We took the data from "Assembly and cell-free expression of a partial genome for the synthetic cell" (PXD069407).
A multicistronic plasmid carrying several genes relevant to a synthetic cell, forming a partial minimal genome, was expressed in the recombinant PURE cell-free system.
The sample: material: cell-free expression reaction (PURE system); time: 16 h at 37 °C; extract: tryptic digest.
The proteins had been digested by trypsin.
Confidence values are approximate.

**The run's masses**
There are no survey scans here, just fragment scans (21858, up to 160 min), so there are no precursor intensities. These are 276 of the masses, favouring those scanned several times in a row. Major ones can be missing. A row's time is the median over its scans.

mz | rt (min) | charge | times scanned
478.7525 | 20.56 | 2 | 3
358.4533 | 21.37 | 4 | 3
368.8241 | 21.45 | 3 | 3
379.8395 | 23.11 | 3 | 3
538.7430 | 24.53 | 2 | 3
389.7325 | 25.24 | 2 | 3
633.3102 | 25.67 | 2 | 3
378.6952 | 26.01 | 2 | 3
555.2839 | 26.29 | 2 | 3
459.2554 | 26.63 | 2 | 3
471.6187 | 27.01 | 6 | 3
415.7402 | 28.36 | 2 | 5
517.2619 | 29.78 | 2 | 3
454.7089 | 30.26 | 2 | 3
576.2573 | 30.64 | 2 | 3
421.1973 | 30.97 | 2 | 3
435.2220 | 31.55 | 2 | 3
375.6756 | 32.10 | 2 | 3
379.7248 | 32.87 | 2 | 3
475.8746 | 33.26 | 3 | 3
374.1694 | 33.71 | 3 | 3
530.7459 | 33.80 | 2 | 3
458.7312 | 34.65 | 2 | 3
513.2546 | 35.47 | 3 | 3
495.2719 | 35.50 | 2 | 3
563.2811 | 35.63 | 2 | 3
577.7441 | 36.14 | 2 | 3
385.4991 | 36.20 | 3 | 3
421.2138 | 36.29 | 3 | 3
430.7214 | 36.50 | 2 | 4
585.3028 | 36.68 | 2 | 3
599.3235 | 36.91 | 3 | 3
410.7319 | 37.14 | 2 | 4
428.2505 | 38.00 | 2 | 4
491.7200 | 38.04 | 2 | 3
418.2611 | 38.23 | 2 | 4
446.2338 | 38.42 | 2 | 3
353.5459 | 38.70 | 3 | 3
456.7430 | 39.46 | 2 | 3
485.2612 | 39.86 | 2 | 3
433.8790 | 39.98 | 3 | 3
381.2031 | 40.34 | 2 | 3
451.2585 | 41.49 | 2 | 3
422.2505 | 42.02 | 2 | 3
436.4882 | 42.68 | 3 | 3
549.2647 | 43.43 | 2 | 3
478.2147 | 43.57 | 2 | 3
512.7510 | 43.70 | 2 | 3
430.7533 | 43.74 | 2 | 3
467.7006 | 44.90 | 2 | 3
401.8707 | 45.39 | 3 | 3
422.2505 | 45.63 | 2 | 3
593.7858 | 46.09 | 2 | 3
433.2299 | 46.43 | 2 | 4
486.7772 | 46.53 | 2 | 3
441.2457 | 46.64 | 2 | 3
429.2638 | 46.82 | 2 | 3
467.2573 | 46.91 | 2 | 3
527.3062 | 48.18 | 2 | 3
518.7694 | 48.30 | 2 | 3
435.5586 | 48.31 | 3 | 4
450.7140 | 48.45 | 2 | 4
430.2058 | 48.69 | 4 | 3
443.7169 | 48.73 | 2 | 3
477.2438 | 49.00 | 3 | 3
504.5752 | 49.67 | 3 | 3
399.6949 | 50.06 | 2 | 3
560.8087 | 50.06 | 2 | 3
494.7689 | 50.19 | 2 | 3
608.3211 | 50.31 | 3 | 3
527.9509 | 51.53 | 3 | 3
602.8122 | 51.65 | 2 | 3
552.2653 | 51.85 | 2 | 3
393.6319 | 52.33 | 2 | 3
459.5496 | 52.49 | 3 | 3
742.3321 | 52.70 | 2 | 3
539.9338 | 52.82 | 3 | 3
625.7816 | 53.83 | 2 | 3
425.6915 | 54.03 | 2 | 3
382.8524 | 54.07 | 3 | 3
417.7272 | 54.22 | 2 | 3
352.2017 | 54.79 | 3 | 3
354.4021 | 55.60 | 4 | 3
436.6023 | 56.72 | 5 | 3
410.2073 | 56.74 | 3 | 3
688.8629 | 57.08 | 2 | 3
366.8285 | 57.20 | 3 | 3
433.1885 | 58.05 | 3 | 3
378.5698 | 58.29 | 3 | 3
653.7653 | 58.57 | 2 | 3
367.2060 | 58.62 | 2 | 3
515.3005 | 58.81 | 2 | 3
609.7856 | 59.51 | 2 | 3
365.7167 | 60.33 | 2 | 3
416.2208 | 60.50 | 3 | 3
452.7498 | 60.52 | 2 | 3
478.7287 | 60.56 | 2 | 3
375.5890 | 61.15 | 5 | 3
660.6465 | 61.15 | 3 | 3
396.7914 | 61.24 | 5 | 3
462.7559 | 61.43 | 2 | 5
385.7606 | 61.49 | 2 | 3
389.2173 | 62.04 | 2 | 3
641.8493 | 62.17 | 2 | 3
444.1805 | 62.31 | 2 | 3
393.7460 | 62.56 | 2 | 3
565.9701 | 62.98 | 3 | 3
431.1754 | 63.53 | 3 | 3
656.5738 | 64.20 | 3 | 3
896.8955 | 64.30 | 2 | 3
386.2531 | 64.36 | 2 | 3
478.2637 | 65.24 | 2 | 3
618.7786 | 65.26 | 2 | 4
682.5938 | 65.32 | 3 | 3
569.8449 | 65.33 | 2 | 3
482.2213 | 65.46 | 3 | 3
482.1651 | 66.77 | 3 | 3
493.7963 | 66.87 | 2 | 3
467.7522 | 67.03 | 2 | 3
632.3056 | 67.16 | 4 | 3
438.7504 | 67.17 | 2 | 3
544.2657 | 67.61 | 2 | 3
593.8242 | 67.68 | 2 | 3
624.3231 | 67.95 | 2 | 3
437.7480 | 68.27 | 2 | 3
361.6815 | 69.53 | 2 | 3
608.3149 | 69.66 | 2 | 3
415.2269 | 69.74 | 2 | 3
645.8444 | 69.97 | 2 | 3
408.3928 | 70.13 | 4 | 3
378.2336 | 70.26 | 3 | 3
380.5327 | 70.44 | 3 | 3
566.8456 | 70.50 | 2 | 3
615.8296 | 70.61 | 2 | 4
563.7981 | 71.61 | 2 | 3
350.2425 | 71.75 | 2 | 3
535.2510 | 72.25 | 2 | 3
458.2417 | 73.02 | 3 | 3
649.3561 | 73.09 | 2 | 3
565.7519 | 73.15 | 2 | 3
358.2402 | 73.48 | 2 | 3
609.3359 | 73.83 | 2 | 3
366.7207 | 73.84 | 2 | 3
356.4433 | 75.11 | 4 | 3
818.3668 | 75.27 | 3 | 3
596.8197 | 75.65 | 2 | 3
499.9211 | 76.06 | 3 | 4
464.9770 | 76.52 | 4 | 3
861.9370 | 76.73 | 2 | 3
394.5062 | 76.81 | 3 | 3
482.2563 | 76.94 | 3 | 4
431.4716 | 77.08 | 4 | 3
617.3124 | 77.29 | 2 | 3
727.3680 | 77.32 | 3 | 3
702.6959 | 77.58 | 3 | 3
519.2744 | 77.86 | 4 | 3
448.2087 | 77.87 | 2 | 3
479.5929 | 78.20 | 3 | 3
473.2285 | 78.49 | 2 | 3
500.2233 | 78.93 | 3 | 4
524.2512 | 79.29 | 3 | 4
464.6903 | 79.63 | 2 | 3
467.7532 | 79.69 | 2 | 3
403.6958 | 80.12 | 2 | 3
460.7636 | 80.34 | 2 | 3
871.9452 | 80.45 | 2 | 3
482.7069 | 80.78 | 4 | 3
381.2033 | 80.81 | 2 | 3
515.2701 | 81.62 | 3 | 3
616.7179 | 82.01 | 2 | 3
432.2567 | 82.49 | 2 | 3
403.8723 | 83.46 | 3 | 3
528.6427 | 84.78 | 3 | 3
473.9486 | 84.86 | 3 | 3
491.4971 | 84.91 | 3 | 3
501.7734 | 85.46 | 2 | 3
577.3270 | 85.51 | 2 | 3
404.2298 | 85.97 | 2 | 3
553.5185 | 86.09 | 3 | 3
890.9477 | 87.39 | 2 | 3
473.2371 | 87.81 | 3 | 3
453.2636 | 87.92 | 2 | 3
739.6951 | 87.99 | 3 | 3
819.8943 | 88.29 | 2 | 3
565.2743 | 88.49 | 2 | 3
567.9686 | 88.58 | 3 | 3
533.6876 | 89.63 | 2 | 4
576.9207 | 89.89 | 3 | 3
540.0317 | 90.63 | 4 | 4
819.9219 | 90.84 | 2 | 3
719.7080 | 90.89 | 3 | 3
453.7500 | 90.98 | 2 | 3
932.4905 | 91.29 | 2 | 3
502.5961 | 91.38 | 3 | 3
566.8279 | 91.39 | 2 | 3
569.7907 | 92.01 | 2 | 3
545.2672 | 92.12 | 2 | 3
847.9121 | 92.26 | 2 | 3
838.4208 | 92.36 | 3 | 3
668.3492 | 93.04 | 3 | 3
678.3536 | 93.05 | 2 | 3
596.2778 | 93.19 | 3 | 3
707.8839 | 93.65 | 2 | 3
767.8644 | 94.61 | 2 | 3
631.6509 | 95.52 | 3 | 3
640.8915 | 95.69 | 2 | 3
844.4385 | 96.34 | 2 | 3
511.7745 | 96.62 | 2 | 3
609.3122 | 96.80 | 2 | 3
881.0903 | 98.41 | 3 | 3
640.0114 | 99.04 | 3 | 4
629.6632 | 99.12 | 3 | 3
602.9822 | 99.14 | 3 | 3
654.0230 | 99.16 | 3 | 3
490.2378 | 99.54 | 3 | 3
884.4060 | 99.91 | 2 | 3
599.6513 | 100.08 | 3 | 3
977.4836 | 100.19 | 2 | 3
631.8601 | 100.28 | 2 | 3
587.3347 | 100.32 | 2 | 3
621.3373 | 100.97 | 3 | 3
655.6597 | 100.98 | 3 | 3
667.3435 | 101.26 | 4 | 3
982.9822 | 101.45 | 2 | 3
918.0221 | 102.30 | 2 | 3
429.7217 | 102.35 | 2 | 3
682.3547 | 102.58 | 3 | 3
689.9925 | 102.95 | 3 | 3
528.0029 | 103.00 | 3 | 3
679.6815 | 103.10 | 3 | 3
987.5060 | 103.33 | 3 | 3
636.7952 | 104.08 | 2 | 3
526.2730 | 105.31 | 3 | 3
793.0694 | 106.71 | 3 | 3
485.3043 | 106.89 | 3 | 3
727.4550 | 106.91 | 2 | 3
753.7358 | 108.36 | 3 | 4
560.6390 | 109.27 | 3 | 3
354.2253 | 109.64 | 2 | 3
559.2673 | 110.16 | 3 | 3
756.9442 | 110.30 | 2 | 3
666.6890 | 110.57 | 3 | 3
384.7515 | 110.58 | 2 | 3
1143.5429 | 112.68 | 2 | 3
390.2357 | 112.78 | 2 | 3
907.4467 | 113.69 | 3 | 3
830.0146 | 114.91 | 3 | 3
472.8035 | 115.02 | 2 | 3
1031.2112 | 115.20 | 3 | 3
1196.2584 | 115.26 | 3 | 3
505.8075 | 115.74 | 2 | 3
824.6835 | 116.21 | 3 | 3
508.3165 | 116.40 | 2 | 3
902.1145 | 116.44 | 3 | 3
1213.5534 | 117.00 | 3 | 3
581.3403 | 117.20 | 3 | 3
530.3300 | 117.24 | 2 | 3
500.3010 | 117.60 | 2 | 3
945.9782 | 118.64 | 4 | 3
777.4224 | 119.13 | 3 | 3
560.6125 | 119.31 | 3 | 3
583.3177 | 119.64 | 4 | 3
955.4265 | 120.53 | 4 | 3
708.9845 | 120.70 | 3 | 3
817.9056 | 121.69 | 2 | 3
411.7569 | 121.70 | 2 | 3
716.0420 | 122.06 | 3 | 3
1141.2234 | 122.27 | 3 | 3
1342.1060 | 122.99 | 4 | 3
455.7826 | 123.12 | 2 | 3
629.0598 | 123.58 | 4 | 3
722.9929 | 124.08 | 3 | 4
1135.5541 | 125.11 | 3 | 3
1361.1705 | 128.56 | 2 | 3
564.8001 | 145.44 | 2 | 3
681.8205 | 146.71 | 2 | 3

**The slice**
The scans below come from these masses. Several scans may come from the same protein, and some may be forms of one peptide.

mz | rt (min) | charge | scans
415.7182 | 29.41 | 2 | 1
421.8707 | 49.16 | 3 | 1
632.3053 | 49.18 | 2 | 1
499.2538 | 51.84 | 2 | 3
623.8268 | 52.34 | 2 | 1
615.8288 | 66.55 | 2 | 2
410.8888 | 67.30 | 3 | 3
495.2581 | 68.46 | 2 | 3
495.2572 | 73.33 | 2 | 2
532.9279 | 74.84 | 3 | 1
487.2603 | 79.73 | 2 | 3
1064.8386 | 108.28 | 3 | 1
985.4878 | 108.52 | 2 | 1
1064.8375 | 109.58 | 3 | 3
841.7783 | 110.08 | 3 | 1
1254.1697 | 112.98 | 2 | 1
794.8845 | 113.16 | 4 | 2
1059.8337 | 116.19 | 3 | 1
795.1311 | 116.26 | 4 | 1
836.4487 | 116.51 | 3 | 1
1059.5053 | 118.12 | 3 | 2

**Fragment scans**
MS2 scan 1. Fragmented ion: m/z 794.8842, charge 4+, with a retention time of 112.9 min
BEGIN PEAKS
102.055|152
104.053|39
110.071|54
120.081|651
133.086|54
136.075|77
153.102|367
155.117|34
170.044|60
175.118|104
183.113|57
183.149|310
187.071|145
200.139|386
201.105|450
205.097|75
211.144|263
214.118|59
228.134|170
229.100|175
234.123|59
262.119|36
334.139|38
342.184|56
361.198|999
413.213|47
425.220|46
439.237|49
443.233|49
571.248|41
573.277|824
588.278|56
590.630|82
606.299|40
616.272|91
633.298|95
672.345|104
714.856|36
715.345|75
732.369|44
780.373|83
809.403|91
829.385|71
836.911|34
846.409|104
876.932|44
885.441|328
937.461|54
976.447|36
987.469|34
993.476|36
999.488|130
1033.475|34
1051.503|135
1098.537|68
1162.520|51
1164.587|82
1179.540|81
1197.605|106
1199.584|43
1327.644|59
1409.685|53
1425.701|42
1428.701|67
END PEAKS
Peptide: NLGQGYVNFGEPMPLMTYLNQHVPDWR 0.99
Identified fragments:
102.055,imm E
104.053,imm M
110.071,imm H
120.081,imm F
136.075,imm Y
175.118,y_1
183.149,int. PL-CO
187.071,int. GE
200.139,a_2
201.105,int. PM-CO
205.097,int. FG
211.144,int. PL
214.118,int. VN
228.134,b_2
229.100,int. PM
234.123,int. NF-CO
262.119,int. NF
334.139,int. FGE
342.184,int. MPL
361.198,y_2
413.213,b_4
439.237,int. PMPL
443.233,int. PLMT
573.277,y_4
590.630,y_14+++
616.272,b_6-NH3
633.298,b_6
672.345,y_5
714.856,y_11++
715.345,b_7-NH3
732.369,b_7
780.373,y_12++
809.403,y_6
829.385,b_8-NH3
836.911,y_13++
846.409,b_8
876.932,y_14-NH3++
885.441,y_14++
937.461,y_7
976.447,b_9-NH3
993.476,b_9
999.488,y_16++
1033.475,b_10-NH3
1051.503,y_8
1162.520,b_11-NH3
1164.587,y_9
1179.540,b_11
1327.644,y_10
1428.701,y_11

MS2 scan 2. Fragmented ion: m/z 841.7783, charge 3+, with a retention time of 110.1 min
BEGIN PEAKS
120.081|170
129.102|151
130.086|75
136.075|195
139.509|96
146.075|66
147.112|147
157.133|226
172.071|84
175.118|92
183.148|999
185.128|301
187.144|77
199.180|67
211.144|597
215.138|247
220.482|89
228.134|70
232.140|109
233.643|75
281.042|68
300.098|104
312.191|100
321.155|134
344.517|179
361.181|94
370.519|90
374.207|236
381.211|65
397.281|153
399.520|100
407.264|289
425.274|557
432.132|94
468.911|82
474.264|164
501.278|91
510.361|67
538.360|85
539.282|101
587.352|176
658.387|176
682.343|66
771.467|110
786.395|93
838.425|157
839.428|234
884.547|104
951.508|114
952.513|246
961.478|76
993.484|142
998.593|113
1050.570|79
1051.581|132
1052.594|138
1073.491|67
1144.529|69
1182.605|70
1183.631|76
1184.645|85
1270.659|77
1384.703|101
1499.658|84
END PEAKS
Peptide: PITLIPIYIGYEHVM(+15.99)EVGTYAK 0.85
Identified fragments:
129.102,y_1-H2O
130.086,y_1-NH3
136.075,imm Y
147.112,y_1
183.148,a_2
211.144,b_2
312.191,b_3
374.207,int. PIY
381.211,y_3
397.281,a_4
407.264,b_4-H2O
425.274,b_4
510.361,a_5
538.360,b_5
539.282,y_5
993.484,y_17++
1499.658,y_13

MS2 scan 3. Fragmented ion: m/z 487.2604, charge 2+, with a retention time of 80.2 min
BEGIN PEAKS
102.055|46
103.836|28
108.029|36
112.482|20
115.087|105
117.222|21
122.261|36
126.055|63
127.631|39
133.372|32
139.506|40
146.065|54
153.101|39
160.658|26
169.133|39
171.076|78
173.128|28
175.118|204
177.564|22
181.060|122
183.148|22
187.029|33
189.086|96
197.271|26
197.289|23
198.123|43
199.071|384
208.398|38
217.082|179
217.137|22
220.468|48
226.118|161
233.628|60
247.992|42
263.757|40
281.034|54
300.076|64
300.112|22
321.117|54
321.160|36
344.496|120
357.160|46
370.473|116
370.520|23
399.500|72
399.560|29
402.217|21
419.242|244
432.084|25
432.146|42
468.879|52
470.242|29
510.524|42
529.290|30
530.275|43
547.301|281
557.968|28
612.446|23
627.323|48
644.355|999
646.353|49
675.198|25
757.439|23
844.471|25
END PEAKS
Peptide: ESLPQMLR 0.99
Identified fragments:
102.055,a_1
175.118,y_1
189.086,a_2
198.123,int. PQ-CO
199.071,b_2-H2O
217.082,b_2
226.118,int. PQ
357.160,int. PQM
402.217,y_3-NH3
419.242,y_3
470.242,int. LPQM
529.290,y_4-H2O
530.275,y_4-NH3
547.301,y_4
627.323,y_5-NH3
644.355,y_5
757.439,y_6
844.471,y_7

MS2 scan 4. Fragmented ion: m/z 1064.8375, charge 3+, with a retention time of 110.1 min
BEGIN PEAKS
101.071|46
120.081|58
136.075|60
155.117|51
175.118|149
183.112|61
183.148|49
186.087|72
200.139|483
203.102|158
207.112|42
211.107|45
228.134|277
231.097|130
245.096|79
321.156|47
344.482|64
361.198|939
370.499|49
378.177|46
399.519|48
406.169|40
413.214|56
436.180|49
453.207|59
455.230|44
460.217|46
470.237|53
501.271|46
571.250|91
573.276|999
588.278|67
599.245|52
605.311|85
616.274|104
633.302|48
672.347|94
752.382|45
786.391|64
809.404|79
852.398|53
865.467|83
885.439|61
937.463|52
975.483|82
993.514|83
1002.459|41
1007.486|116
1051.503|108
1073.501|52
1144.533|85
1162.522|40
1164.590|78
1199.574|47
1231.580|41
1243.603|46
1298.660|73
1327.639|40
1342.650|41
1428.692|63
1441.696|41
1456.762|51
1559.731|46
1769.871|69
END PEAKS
Compared with scan 1, the neutral mass is about 15.98 Da heavier. Recurring here: scan 1's y_5, y_6, y_7, y_8, y_9, y_10, y_11 and y_14++. Moved by the same mass, divided by the ion's charge: that scan's y_16++ to 1007.486.
Peptide: NLGQGYVNFGEPM(+15.99)PLMTYLNQHVPDWR 0.99
Identified fragments:
101.071,imm Q
120.081,imm F
136.075,imm Y
175.118,y_1
186.087,int. GQ
200.139,a_2
211.107,b_2-NH3
228.134,b_2
245.096,int. PM(+15.99)
361.198,y_2
406.169,int. GQGY
413.214,b_4
453.207,b_5-NH3
455.230,int. PM(+15.99)PL
470.237,b_5
573.276,y_4
616.274,b_6-NH3
633.302,b_6
672.347,y_5
809.404,y_6
885.439,y_14++
937.463,y_7
975.483,y_16-CH4SO++
1007.486,y_16++
1051.503,y_8
1162.522,b_11-NH3
1164.590,y_9
1327.639,y_10
1428.692,y_11
1559.731,y_12
1769.871,y_14

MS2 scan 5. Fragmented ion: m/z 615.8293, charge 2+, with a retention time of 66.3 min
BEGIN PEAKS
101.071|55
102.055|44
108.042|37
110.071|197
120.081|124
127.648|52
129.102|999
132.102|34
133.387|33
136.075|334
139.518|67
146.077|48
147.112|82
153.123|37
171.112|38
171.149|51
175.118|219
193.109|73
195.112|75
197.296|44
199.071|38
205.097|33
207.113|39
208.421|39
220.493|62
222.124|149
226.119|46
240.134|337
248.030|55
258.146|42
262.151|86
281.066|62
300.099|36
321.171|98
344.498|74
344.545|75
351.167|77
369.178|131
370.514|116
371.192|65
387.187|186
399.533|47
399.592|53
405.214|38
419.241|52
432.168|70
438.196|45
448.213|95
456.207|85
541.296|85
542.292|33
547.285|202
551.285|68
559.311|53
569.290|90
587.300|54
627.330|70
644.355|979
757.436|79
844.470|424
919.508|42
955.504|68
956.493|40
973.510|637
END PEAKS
Relative to scan 3, the neutral mass is about 257.14 Da heavier. The peaks in common include scan 3's y_1, y_3, y_5, y_6 and y_7.
Peptide: EKESLPQMLR 0.99
Identified fragments:
101.071,imm Q
102.055,a_1
175.118,y_1
226.119,int. PQ
240.134,b_2-H2O
258.146,b_2
369.178,b_3-H2O
387.187,b_3
419.241,y_3
456.207,b_4-H2O
542.292,y_9-H2O++
569.290,b_5-H2O
587.300,b_5
627.330,y_5-NH3
644.355,y_5
757.436,y_6
844.470,y_7
955.504,y_8-H2O
956.493,y_8-NH3
973.510,y_8

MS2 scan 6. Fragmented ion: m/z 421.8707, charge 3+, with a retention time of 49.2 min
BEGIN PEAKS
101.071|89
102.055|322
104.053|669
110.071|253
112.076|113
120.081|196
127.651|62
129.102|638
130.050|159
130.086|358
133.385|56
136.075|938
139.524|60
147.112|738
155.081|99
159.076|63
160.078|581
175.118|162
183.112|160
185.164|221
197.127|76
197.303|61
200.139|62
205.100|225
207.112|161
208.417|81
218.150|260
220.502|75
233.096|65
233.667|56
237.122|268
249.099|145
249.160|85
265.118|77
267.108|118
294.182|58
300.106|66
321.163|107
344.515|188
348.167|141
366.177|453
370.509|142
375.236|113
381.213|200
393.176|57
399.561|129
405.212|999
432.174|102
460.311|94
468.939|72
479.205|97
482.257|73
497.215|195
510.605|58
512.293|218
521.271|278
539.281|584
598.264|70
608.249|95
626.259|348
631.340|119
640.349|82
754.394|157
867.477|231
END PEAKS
Relative to scan 2, the neutral mass is about 1259.72 Da lighter. The peaks in common include that scan's y_1, y_3 and y_5.
Peptide: EHVMEVGTYAK 0.90
Identified fragments:
102.055,a_1
104.053,imm M
110.071,imm H
129.102,y_1-H2O
130.086,y_1-NH3
136.075,imm Y
147.112,y_1
159.076,int. GT
200.139,y_2-H2O
218.150,y_2
237.122,int. TY-CO
249.099,b_2-H2O
265.118,int. TY
267.108,b_2
348.167,b_3-H2O
366.177,b_3
381.213,y_3
393.176,int. GTYA
479.205,b_4-H2O
482.257,y_4
497.215,b_4
521.271,y_5-H2O
539.281,y_5
598.264,a_5
608.249,b_5-H2O
626.259,b_5

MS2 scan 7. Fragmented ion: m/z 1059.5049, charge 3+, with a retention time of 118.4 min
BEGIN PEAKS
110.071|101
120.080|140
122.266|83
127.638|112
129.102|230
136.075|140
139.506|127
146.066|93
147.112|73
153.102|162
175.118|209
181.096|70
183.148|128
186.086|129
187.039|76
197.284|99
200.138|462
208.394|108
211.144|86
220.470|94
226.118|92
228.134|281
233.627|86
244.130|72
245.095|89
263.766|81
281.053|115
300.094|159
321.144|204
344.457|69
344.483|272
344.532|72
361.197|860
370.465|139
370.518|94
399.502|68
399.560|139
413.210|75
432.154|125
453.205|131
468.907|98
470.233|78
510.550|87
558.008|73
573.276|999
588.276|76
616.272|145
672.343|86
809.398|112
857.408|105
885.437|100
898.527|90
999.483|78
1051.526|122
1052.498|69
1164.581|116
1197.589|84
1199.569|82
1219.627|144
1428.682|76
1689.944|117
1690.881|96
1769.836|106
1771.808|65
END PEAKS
Same neutral mass as scan 1, at another charge, but 5 min later. Shared peaks include that scan's y_2, y_4, y_5, y_6, y_9, y_11, y_14++ and y_16++.
Peptide: NLGQGYVNFGEPMPLMTYLNQHVPDWR 0.99
Identified fragments:
110.071,imm H
120.080,imm F
136.075,imm Y
175.118,y_1
183.148,int. PL-CO
186.086,int. GQ
200.138,a_2
211.144,int. PL
228.134,b_2
361.197,y_2
413.210,b_4
453.205,b_5-NH3
470.233,b_5
573.276,y_4
616.272,b_6-NH3
672.343,y_5
809.398,y_6
885.437,y_14++
999.483,y_16++
1164.581,y_9
1428.682,y_11

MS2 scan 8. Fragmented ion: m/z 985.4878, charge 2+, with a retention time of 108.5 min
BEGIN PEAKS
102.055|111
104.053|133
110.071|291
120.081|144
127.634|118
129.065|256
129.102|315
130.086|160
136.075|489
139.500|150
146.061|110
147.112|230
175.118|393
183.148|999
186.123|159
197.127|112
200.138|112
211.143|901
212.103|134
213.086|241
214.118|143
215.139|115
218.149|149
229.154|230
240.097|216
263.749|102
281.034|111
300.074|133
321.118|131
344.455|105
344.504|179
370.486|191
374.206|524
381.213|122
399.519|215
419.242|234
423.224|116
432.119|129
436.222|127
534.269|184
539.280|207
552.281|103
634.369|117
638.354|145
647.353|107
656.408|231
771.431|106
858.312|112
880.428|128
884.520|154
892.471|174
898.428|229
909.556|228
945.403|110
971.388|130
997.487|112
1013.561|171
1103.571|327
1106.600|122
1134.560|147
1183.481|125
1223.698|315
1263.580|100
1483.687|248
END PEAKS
Compared with scan 6, the neutral mass is about 706.37 Da heavier. The peaks in common include scan 6's y_1, y_2, y_3 and y_5.
Peptide: PIYIGYEHVMEVGTYAK 0.99
Identified fragments:
102.055,imm E
104.053,imm M
110.071,imm H
129.102,y_1-H2O
130.086,y_1-NH3
136.075,imm Y
147.112,y_1
183.148,a_2
200.138,y_2-H2O
211.143,b_2
218.149,y_2
374.206,b_3
381.213,y_3
539.280,y_5
638.354,y_6
880.428,y_15++
898.428,y_8
997.487,y_9
1134.560,y_10
1263.580,y_11
1483.687,y_13

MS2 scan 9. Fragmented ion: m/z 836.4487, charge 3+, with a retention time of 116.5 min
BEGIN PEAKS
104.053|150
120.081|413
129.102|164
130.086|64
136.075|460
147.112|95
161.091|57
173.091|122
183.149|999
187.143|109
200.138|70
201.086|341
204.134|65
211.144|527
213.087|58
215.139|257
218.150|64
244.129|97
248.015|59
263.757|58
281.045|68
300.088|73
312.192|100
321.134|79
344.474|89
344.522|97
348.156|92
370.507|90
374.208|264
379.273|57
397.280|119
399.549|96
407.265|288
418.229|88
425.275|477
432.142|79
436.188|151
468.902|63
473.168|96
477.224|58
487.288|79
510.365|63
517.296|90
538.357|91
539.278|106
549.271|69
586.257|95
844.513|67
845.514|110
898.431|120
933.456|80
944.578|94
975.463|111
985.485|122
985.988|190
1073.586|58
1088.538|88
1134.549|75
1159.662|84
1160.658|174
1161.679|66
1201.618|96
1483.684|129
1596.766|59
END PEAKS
Compared with scan 2, this peptide measures about 15.99 Da lighter. Recurring here: that scan's b_2, b_3, b_4, b_5, y_1 and y_5. Shifted by that mass, divided by the ion's charge: scan 2's y_13 to 1483.684, y_17++ to 985.485.
Peptide: PITLIPIYIGYEHVMEVGTYAK 0.99
Identified fragments:
104.053,imm M
129.102,y_1-H2O
130.086,y_1-NH3
136.075,imm Y
147.112,y_1
183.149,a_2
187.143,int. IT-CO
200.138,y_2-H2O
211.144,b_2
215.139,int. IT
218.150,y_2
312.192,b_3
374.208,int. PIY
397.280,a_4
407.265,b_4-H2O
425.275,b_4
487.288,int. IPIY
510.365,a_5
538.357,b_5
539.278,y_5
898.431,y_8
985.485,y_17++
985.988,y_17++ isotope
1134.549,y_10
1483.684,y_13
1596.766,y_14

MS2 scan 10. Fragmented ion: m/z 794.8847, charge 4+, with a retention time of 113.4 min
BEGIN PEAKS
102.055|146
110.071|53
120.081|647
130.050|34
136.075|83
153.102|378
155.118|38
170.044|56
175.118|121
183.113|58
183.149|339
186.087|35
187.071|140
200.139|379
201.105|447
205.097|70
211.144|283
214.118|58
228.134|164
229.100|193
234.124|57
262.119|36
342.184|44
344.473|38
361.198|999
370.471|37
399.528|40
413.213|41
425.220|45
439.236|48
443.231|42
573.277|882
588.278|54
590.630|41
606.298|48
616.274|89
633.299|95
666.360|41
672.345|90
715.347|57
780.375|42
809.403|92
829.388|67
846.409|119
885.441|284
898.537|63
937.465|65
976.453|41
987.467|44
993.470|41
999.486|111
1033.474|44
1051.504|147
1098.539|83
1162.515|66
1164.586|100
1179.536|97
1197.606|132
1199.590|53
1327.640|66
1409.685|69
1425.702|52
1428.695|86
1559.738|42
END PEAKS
Same precursor as scan 1. Recurring here: scan 1's y_8, y_9, y_10, y_11, y_12++, y_14++, y_14+++ and y_16++.
Peptide: NLGQGYVNFGEPMPLMTYLNQHVPDWR 0.99
Identified fragments:
102.055,imm E
110.071,imm H
120.081,imm F
136.075,imm Y
175.118,y_1
183.149,int. PL-CO
186.087,int. GQ
187.071,int. GE
200.139,a_2
201.105,int. PM-CO
205.097,int. FG
211.144,int. PL
214.118,int. VN
228.134,b_2
229.100,int. PM
234.124,int. NF-CO
262.119,int. NF
342.184,int. MPL
361.198,y_2
413.213,b_4
439.236,int. PMPL
443.231,int. PLMT
573.277,y_4
590.630,y_14+++
606.298,int. PLMTY
616.274,b_6-NH3
633.299,b_6
672.345,y_5
780.375,y_12++
809.403,y_6
829.388,b_8-NH3
846.409,b_8
885.441,y_14++
937.465,y_7
976.453,b_9-NH3
993.470,b_9
999.486,y_16++
1033.474,b_10-NH3
1051.504,y_8
1162.515,b_11-NH3
1164.586,y_9
1179.536,b_11
1327.640,y_10
1428.695,y_11
1559.738,y_12

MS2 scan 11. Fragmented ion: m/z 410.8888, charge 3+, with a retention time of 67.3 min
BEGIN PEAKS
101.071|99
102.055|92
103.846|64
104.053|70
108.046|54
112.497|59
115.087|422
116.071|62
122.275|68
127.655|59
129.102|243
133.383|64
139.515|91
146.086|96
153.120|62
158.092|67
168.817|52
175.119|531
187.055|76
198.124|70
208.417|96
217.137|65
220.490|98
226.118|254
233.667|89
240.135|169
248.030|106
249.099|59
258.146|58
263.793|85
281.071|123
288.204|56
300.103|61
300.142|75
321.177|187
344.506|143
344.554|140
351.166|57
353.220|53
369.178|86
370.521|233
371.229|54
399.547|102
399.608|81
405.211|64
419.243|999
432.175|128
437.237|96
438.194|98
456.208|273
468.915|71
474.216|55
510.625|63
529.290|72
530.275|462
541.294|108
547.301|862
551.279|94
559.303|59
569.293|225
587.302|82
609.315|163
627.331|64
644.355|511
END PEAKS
Same neutral mass as scan 5, at another charge. The peaks in common include that scan's b_2, b_5, y_1, y_3 and y_5.
Peptide: EKESLPQMLR 0.99
Identified fragments:
101.071,imm Q
102.055,a_1
104.053,imm M
158.092,y_1-NH3
175.119,y_1
198.124,int. PQ-CO
226.118,int. PQ
240.135,b_2-H2O
258.146,b_2
288.204,y_2
369.178,b_3-H2O
405.211,precursor-NH3+++
419.243,y_3
456.208,b_4-H2O
474.216,b_4
529.290,y_4-H2O
530.275,y_4-NH3
547.301,y_4
569.293,b_5-H2O
587.302,b_5
627.331,y_5-NH3
644.355,y_5

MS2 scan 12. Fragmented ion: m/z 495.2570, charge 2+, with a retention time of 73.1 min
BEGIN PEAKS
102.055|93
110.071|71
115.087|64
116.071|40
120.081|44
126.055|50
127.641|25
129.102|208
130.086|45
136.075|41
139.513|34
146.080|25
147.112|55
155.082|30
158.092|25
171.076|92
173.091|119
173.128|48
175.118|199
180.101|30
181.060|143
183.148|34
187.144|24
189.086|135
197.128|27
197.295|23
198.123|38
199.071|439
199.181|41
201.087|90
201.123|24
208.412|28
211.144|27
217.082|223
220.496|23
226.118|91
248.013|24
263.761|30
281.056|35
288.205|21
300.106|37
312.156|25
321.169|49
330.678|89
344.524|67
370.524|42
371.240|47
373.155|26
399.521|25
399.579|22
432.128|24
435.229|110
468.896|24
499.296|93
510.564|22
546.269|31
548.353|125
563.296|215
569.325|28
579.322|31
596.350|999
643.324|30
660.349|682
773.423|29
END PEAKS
Against scan 3, this peptide measures about 15.99 Da heavier. Shared peaks include scan 3's b_2 and y_1. Shifted by that mass: scan 3's y_4 to 563.296, y_5 to 660.349, y_6 to 773.423.
Peptide: ESLPQM(+15.99)LR 0.99
Identified fragments:
102.055,a_1
158.092,y_1-NH3
175.118,y_1
189.086,a_2
199.071,b_2-H2O
217.082,b_2
288.205,y_2
312.156,b_3-H2O
330.678,y_5++
371.240,y_3-CH4SO
373.155,int. PQM(+15.99)
499.296,y_4-CH4SO
546.269,y_4-NH3
563.296,y_4
596.350,y_5-CH4SO
643.324,y_5-NH3
660.349,y_5
773.423,y_6

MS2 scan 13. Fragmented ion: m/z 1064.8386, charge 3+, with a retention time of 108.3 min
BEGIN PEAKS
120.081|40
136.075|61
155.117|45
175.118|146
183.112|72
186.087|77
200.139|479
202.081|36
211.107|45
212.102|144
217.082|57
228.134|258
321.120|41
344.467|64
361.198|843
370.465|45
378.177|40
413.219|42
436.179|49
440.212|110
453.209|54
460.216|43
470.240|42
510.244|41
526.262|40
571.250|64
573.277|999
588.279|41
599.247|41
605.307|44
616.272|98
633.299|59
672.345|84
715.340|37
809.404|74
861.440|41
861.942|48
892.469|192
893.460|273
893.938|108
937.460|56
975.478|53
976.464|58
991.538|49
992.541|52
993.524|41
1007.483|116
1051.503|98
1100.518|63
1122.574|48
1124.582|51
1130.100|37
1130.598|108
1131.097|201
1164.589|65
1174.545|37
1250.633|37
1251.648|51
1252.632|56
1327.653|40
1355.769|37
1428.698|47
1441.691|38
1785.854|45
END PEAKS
Same precursor as scan 4, but 2 min earlier. A modification may sit on another residue here, which would move the fragments between the two sites. Shared peaks include that scan's y_5, y_6, y_7, y_8, y_9, y_10, y_11 and y_16++.
Peptide: NLGQGYVNFGEPMPLM(+15.99)TYLNQHVPDWR 0.85; NLGQGYVNFGEPM(+15.99)PLMTYLNQHVPDWR 0.10
Identified fragments under the best match:
120.081,imm F
136.075,imm Y
175.118,y_1
186.087,int. GQ
200.139,a_2
211.107,b_2-NH3
228.134,b_2
361.198,y_2
453.209,b_5-NH3
470.240,b_5
573.277,y_4
605.307,a_6
616.272,b_6-NH3
633.299,b_6
672.345,y_5
715.340,b_7-NH3
809.404,y_6
937.460,y_7
1007.483,y_16++
1051.503,y_8
1100.518,y_18++
1164.589,y_9
1327.653,y_10
1428.698,y_11

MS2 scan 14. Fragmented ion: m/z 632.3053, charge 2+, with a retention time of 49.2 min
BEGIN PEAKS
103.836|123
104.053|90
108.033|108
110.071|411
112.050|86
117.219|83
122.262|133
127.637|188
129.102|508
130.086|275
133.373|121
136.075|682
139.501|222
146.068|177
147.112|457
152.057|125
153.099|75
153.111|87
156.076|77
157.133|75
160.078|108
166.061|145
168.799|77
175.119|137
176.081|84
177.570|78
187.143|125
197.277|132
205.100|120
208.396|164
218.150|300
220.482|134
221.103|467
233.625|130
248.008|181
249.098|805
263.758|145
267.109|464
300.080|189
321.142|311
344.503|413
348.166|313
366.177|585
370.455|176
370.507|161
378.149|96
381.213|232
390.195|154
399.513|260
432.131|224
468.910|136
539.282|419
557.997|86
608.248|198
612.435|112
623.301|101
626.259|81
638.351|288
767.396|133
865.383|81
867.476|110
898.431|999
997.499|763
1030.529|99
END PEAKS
The same neutral mass as scan 6, in a different charge state and at about the same time. The peaks in common include that scan's b_2, b_3, b_5, y_1, y_2, y_3 and y_5.
Peptide: EHVMEVGTYAK 0.99
Identified fragments:
104.053,imm M
110.071,imm H
129.102,y_1-H2O
130.086,y_1-NH3
136.075,imm Y
147.112,y_1
218.150,y_2
249.098,b_2-H2O
267.109,b_2
348.166,b_3-H2O
366.177,b_3
381.213,y_3
539.282,y_5
608.248,b_5-H2O
623.301,precursor-H2O++
626.259,b_5
638.351,y_6
767.396,y_7
865.383,b_8-H2O
898.431,y_8
997.499,y_9

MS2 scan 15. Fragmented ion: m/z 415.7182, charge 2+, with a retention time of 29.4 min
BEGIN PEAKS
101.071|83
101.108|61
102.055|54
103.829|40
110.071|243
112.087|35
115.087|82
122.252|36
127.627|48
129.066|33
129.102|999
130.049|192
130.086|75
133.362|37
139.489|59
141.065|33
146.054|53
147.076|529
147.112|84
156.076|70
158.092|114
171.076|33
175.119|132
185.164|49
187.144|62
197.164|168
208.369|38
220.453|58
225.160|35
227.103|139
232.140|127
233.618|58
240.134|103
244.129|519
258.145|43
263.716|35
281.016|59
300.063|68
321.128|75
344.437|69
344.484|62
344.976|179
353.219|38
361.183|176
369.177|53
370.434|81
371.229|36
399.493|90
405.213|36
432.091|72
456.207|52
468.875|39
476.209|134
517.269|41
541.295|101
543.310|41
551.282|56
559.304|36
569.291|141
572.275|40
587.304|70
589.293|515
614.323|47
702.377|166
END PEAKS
Against scan 5, this peptide measures about 400.22 Da lighter. Shared peaks include scan 5's b_2 and b_5. Shifted by that mass: that scan's y_5 to 244.129 (y_2 here).
Peptide: EKESLPQ 0.90
Identified fragments:
101.071,imm Q
101.108,imm K
102.055,a_1
129.066,y_1-H2O
130.049,y_1-NH3
147.076,y_1
227.103,y_2-NH3
240.134,b_2-H2O
244.129,y_2
258.145,b_2
369.177,b_3-H2O
456.207,b_4-H2O
569.291,b_5-H2O
587.304,b_5

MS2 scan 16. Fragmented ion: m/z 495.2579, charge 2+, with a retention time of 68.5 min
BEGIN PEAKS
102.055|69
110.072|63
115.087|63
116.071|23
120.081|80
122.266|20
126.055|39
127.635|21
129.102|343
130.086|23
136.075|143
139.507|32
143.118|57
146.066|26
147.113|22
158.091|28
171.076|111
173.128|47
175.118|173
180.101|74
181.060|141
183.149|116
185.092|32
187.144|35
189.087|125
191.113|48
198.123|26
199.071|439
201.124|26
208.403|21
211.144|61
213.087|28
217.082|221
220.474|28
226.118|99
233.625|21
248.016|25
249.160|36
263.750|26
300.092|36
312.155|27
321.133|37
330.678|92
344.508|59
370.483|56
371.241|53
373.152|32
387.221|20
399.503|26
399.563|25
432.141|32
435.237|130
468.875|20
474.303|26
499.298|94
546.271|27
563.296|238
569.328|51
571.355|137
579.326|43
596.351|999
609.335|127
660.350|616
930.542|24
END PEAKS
Same precursor as scan 12, but 5 min earlier. Recurring here: that scan's b_2, y_1, y_4, y_5 and y_5++.
Peptide: ESLPQM(+15.99)LR 0.99
Identified fragments:
102.055,a_1
158.091,y_1-NH3
175.118,y_1
189.087,a_2
199.071,b_2-H2O
217.082,b_2
312.155,b_3-H2O
330.678,y_5++
371.241,y_3-CH4SO
373.152,int. PQM(+15.99)
387.221,y_6++
435.237,y_3
499.298,y_4-CH4SO
546.271,y_4-NH3
563.296,y_4
596.351,y_5-CH4SO
660.350,y_5

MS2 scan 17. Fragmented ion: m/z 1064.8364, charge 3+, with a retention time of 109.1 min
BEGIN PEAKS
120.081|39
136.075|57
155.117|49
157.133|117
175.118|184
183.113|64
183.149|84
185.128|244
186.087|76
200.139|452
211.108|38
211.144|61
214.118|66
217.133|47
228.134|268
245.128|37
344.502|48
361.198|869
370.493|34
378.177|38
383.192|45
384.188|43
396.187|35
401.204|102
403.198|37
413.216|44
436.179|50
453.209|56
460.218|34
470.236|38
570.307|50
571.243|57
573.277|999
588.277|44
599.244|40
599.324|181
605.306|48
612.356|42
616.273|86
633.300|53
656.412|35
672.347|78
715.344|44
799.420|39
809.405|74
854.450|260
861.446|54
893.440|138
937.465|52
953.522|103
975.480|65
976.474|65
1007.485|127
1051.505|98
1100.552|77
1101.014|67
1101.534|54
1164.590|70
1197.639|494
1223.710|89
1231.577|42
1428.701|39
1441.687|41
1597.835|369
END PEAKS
The same precursor as scan 4. A modification may sit on another residue here, which would move the fragments between the two sites. Shared peaks include scan 4's y_4, y_5, y_6, y_7, y_8, y_9, y_11 and y_16++.
Peptide: NLGQGYVNFGEPMPLM(+15.99)TYLNQHVPDWR 0.98
Identified fragments:
120.081,imm F
136.075,imm Y
175.118,y_1
183.149,int. PL-CO
186.087,int. GQ
200.139,a_2
211.108,b_2-NH3
211.144,int. PL
214.118,int. VN
228.134,b_2
361.198,y_2
396.187,b_4-NH3
413.216,b_4
453.209,b_5-NH3
470.236,b_5
573.277,y_4
605.306,a_6
616.273,b_6-NH3
633.300,b_6
672.347,y_5
715.344,b_7-NH3
809.405,y_6
861.446,y_14-CH4SO++
893.440,y_14++
937.465,y_7
1007.485,y_16++
1051.505,y_8
1164.590,y_9
1428.701,y_11

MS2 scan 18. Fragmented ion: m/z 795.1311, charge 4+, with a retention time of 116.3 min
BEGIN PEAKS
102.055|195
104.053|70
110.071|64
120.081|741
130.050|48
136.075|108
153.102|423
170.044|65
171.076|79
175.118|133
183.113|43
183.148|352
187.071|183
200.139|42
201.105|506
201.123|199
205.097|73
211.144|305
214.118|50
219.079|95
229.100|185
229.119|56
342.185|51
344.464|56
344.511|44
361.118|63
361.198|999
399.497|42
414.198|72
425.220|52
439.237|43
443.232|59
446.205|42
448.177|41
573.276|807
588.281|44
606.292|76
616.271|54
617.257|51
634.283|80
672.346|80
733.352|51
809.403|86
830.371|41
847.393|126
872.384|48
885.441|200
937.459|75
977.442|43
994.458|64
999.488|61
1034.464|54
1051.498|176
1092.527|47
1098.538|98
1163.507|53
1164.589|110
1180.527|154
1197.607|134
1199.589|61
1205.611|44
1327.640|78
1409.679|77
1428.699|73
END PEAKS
Against scan 10, the neutral mass is about 0.99 Da heavier. The peaks in common include scan 10's y_5, y_6, y_7, y_9, y_10, y_11, y_14++ and y_16++. Moved by the same mass: that scan's b_2 to 229.119, b_4 to 414.198, b_6 to 634.283, b_8 to 847.393, b_9 to 994.458.
Peptide: N(+0.98)LGQGYVNFGEPMPLMTYLNQHVPDWR 0.95
Identified fragments:
102.055,imm E
104.053,imm M
110.071,imm H
120.081,imm F
136.075,imm Y
175.118,y_1
183.148,int. PL-CO
187.071,int. GE
201.105,int. PM-CO
201.123,a_2
205.097,int. FG
211.144,int. PL
214.118,int. VN
229.100,int. PM
229.119,b_2
342.185,int. MPL
361.198,y_2
414.198,b_4
439.237,int. PMPL
443.232,int. PLMT
573.276,y_4
606.292,int. PLMTY
616.271,b_6-H2O
617.257,b_6-NH3
634.283,b_6
672.346,y_5
733.352,b_7
809.403,y_6
830.371,b_8-NH3
847.393,b_8
885.441,y_14++
937.459,y_7
977.442,b_9-NH3
994.458,b_9
999.488,y_16++
1034.464,b_10-NH3
1092.527,y_18++
1163.507,b_11-NH3
1164.589,y_9
1180.527,b_11
1327.640,y_10
1428.699,y_11

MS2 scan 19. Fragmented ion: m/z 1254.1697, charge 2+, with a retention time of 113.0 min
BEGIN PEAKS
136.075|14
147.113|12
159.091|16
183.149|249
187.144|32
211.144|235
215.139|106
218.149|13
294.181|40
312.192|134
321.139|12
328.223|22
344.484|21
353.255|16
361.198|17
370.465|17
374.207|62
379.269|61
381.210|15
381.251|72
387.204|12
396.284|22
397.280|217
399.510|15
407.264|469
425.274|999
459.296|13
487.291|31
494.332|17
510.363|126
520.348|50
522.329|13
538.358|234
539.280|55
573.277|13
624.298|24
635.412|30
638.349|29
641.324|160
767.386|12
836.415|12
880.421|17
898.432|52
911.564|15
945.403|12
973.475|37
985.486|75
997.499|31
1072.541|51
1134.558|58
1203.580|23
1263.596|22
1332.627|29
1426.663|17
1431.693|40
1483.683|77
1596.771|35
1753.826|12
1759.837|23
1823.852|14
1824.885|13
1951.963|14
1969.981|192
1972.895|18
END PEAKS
The same neutral mass as scan 9, at another charge, but 4 min earlier. The peaks in common include scan 9's y_1, y_2, y_5, y_8, y_10, y_13, y_14 and y_17++.
Peptide: PITLIPIYIGYEHVMEVGTYAK 0.99
Identified fragments:
136.075,imm Y
147.113,y_1
183.149,a_2
187.144,int. IT-CO
211.144,b_2
215.139,int. IT
218.149,y_2
294.181,b_3-H2O
312.192,b_3
328.223,int. ITL
374.207,int. PIY
381.210,y_3
397.280,a_4
407.264,b_4-H2O
425.274,b_4
487.291,int. IPIY
510.363,a_5
520.348,b_5-H2O
538.358,b_5
539.280,y_5
635.412,b_6
638.349,y_6
767.386,y_7
880.421,y_15++
898.432,y_8
911.564,b_8
985.486,y_17++
997.499,y_9
1134.558,y_10
1263.596,y_11
1426.663,y_12
1483.683,y_13
1596.771,y_14
1759.837,y_15
1951.963,y_17-H2O
1969.981,y_17

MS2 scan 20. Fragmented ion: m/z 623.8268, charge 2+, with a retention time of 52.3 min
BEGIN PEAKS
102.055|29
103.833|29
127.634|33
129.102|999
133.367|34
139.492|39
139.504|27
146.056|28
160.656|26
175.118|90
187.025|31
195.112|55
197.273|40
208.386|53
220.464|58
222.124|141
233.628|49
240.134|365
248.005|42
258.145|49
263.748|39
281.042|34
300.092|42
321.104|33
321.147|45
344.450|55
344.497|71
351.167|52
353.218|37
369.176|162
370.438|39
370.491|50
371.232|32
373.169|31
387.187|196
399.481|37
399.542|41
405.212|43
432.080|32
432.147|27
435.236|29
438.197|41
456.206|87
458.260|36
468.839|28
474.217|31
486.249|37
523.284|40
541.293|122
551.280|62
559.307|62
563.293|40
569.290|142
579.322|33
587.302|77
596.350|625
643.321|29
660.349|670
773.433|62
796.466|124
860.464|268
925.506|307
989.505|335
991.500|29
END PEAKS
Against scan 11, the neutral mass is about 15.99 Da heavier. Recurring here: scan 11's b_2, b_4, b_5 and y_1. Moved by the same mass: scan 11's y_3 to 435.236, y_4 to 563.293, y_5 to 660.349.
Peptide: EKESLPQM(+15.99)LR 0.99
Identified fragments:
102.055,a_1
175.118,y_1
240.134,b_2-H2O
258.145,b_2
369.176,b_3-H2O
387.187,b_3
435.236,y_3
456.206,b_4-H2O
458.260,int. KESL
474.217,b_4
486.249,y_8-H2O++
559.307,y_9++
563.293,y_4
569.290,b_5-H2O
587.302,b_5
596.350,y_5-CH4SO
643.321,y_5-NH3
660.349,y_5
773.433,y_6
796.466,y_7-CH4SO
860.464,y_7
925.506,y_8-CH4SO
989.505,y_8

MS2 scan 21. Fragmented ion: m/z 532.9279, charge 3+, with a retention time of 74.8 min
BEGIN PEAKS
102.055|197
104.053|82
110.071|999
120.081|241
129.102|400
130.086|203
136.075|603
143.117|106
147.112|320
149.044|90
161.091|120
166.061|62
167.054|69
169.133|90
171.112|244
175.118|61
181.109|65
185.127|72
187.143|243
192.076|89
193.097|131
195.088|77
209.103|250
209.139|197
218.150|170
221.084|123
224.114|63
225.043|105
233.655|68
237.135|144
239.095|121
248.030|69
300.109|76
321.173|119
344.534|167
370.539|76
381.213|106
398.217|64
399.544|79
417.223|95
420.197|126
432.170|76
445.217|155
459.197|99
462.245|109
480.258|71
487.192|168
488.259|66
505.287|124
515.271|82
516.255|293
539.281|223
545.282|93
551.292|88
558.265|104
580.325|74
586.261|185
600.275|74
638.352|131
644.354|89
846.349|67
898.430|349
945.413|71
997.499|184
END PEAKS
Relative to scan 14, the neutral mass is about 333.17 Da heavier. Shared peaks include scan 14's y_1, y_2, y_3, y_5, y_6, y_8 and y_9. Shifted by that mass: scan 14's b_2 to 600.275 (b_5 here).
Peptide: IGYEHVMEVGTYAK 0.99
Identified fragments:
102.055,imm E
104.053,imm M
110.071,imm H
129.102,y_1-H2O
130.086,y_1-NH3
136.075,imm Y
143.117,a_2
147.112,y_1
171.112,b_2
209.139,int. HV-CO
218.150,y_2
237.135,int. HV
381.213,y_3
487.192,int. GYEH
539.281,y_5
558.265,b_10++
600.275,b_5
638.352,y_6
898.430,y_8
997.499,y_9

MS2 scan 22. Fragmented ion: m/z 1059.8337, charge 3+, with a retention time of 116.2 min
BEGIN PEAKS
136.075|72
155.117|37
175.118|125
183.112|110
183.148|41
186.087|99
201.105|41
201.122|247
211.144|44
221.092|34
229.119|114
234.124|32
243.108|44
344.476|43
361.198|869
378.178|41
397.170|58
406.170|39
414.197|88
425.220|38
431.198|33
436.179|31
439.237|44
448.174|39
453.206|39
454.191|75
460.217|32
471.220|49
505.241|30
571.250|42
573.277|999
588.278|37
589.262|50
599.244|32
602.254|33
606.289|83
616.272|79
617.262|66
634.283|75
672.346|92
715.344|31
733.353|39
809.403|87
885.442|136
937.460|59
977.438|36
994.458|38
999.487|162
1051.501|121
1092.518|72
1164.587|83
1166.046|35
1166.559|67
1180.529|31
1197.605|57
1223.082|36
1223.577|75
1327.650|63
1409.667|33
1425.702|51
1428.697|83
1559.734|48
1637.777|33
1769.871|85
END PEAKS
Same neutral mass as scan 18, at another charge and at about the same time. The peaks in common include scan 18's y_6, y_7, y_9, y_10, y_11, y_14++, y_16++ and y_18++.
Peptide: N(+0.98)LGQGYVNFGEPMPLMTYLNQHVPDWR 0.95
Identified fragments:
136.075,imm Y
175.118,y_1
183.148,int. PL-CO
186.087,int. GQ
201.122,a_2
211.144,int. PL
221.092,int. GY
229.119,b_2
243.108,int. NQ
361.198,y_2
397.170,b_4-NH3
406.170,int. GQGY
414.197,b_4
439.237,int. PMPL
453.206,b_5-H2O
454.191,b_5-NH3
471.220,b_5
573.277,y_4
606.289,a_6
616.272,b_6-H2O
617.262,b_6-NH3
634.283,b_6
672.346,y_5
715.344,b_7-H2O
733.353,b_7
809.403,y_6
885.442,y_14++
937.460,y_7
977.438,b_9-NH3
994.458,b_9
999.487,y_16++
1092.518,y_18++
1164.587,y_9
1166.046,y_19++
1180.529,b_11
1223.082,y_20++
1223.577,y_20++ isotope
1327.650,y_10
1428.697,y_11
1559.734,y_12
1769.871,y_14

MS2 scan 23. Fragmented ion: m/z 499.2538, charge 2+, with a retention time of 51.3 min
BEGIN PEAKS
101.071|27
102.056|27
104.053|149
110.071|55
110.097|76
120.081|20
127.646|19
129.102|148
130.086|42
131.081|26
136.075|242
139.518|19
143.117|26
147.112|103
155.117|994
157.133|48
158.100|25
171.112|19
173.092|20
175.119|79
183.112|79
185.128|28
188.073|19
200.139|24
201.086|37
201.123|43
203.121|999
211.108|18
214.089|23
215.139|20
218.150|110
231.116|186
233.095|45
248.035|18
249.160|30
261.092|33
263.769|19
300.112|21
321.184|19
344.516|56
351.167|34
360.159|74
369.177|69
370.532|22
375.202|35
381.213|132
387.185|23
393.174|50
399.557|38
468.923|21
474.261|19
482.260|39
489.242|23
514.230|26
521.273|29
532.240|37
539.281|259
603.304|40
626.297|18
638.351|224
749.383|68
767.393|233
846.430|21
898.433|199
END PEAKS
Compared with scan 6, the neutral mass is about 266.10 Da lighter. The peaks in common include scan 6's y_1, y_2, y_3, y_4 and y_5. Moved by the same mass: that scan's b_4 to 231.116 (b_2 here), b_5 to 360.159 (b_3 here).
Peptide: VMEVGTYAK 0.99
Identified fragments:
102.056,imm E
104.053,imm M
129.102,y_1-H2O
130.086,y_1-NH3
136.075,imm Y
147.112,y_1
200.139,y_2-H2O
201.123,y_2-NH3
203.121,a_2
218.150,y_2
231.116,b_2
233.095,int. ME-CO
261.092,int. ME
360.159,b_3
381.213,y_3
387.185,int. EVGT
393.174,int. GTYA
482.260,y_4
521.273,y_5-H2O
539.281,y_5
638.351,y_6
749.383,y_7-H2O
767.393,y_7
898.433,y_8

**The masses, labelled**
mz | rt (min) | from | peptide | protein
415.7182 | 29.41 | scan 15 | EKESLPQ | plsB
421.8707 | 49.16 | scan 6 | EHVMEVGTYAK | plsB
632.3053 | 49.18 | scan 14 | EHVMEVGTYAK | plsB
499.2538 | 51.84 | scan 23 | VMEVGTYAK | plsB
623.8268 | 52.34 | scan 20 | EKESLPQM(+15.99)LR | plsB
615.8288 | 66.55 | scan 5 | EKESLPQMLR | plsB
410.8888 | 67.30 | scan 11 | EKESLPQMLR | plsB
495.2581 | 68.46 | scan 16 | ESLPQM(+15.99)LR | plsB
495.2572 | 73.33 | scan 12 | ESLPQM(+15.99)LR | plsB
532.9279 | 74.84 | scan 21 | IGYEHVMEVGTYAK | plsB
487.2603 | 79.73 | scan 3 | ESLPQMLR | plsB
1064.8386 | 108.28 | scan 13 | NLGQGYVNFGEPMPLM(+15.99)TYLNQHVPDWR (site uncertain) | plsB
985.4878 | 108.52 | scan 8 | PIYIGYEHVMEVGTYAK | plsB
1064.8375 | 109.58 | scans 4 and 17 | NLGQGYVNFGEPM(+15.99)PLMTYLNQHVPDWR | plsB
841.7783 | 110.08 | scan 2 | PITLIPIYIGYEHVM(+15.99)EVGTYAK | plsB
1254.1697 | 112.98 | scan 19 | PITLIPIYIGYEHVMEVGTYAK | plsB
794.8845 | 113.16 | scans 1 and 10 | NLGQGYVNFGEPMPLMTYLNQHVPDWR | plsB
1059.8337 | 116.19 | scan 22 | N(+0.98)LGQGYVNFGEPMPLMTYLNQHVPDWR | plsB
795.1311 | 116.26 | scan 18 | N(+0.98)LGQGYVNFGEPMPLMTYLNQHVPDWR | plsB
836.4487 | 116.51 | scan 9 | PITLIPIYIGYEHVMEVGTYAK | plsB
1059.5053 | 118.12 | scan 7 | NLGQGYVNFGEPMPLMTYLNQHVPDWR | plsB

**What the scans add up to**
- Scans 1, 2, 3, 4, 5, 6, 7, 8, 9, 10, 11, 12, 13, 14, 15, 16, 17, 18, 19, 20, 21, 22 and 23: 9 peptides of Glycerol-3-phosphate acyltransferase (plsB, P0A7A7, Escherichia coli). These scans cover residues 416-437, 445-454 and 461-487 of its 807 residues.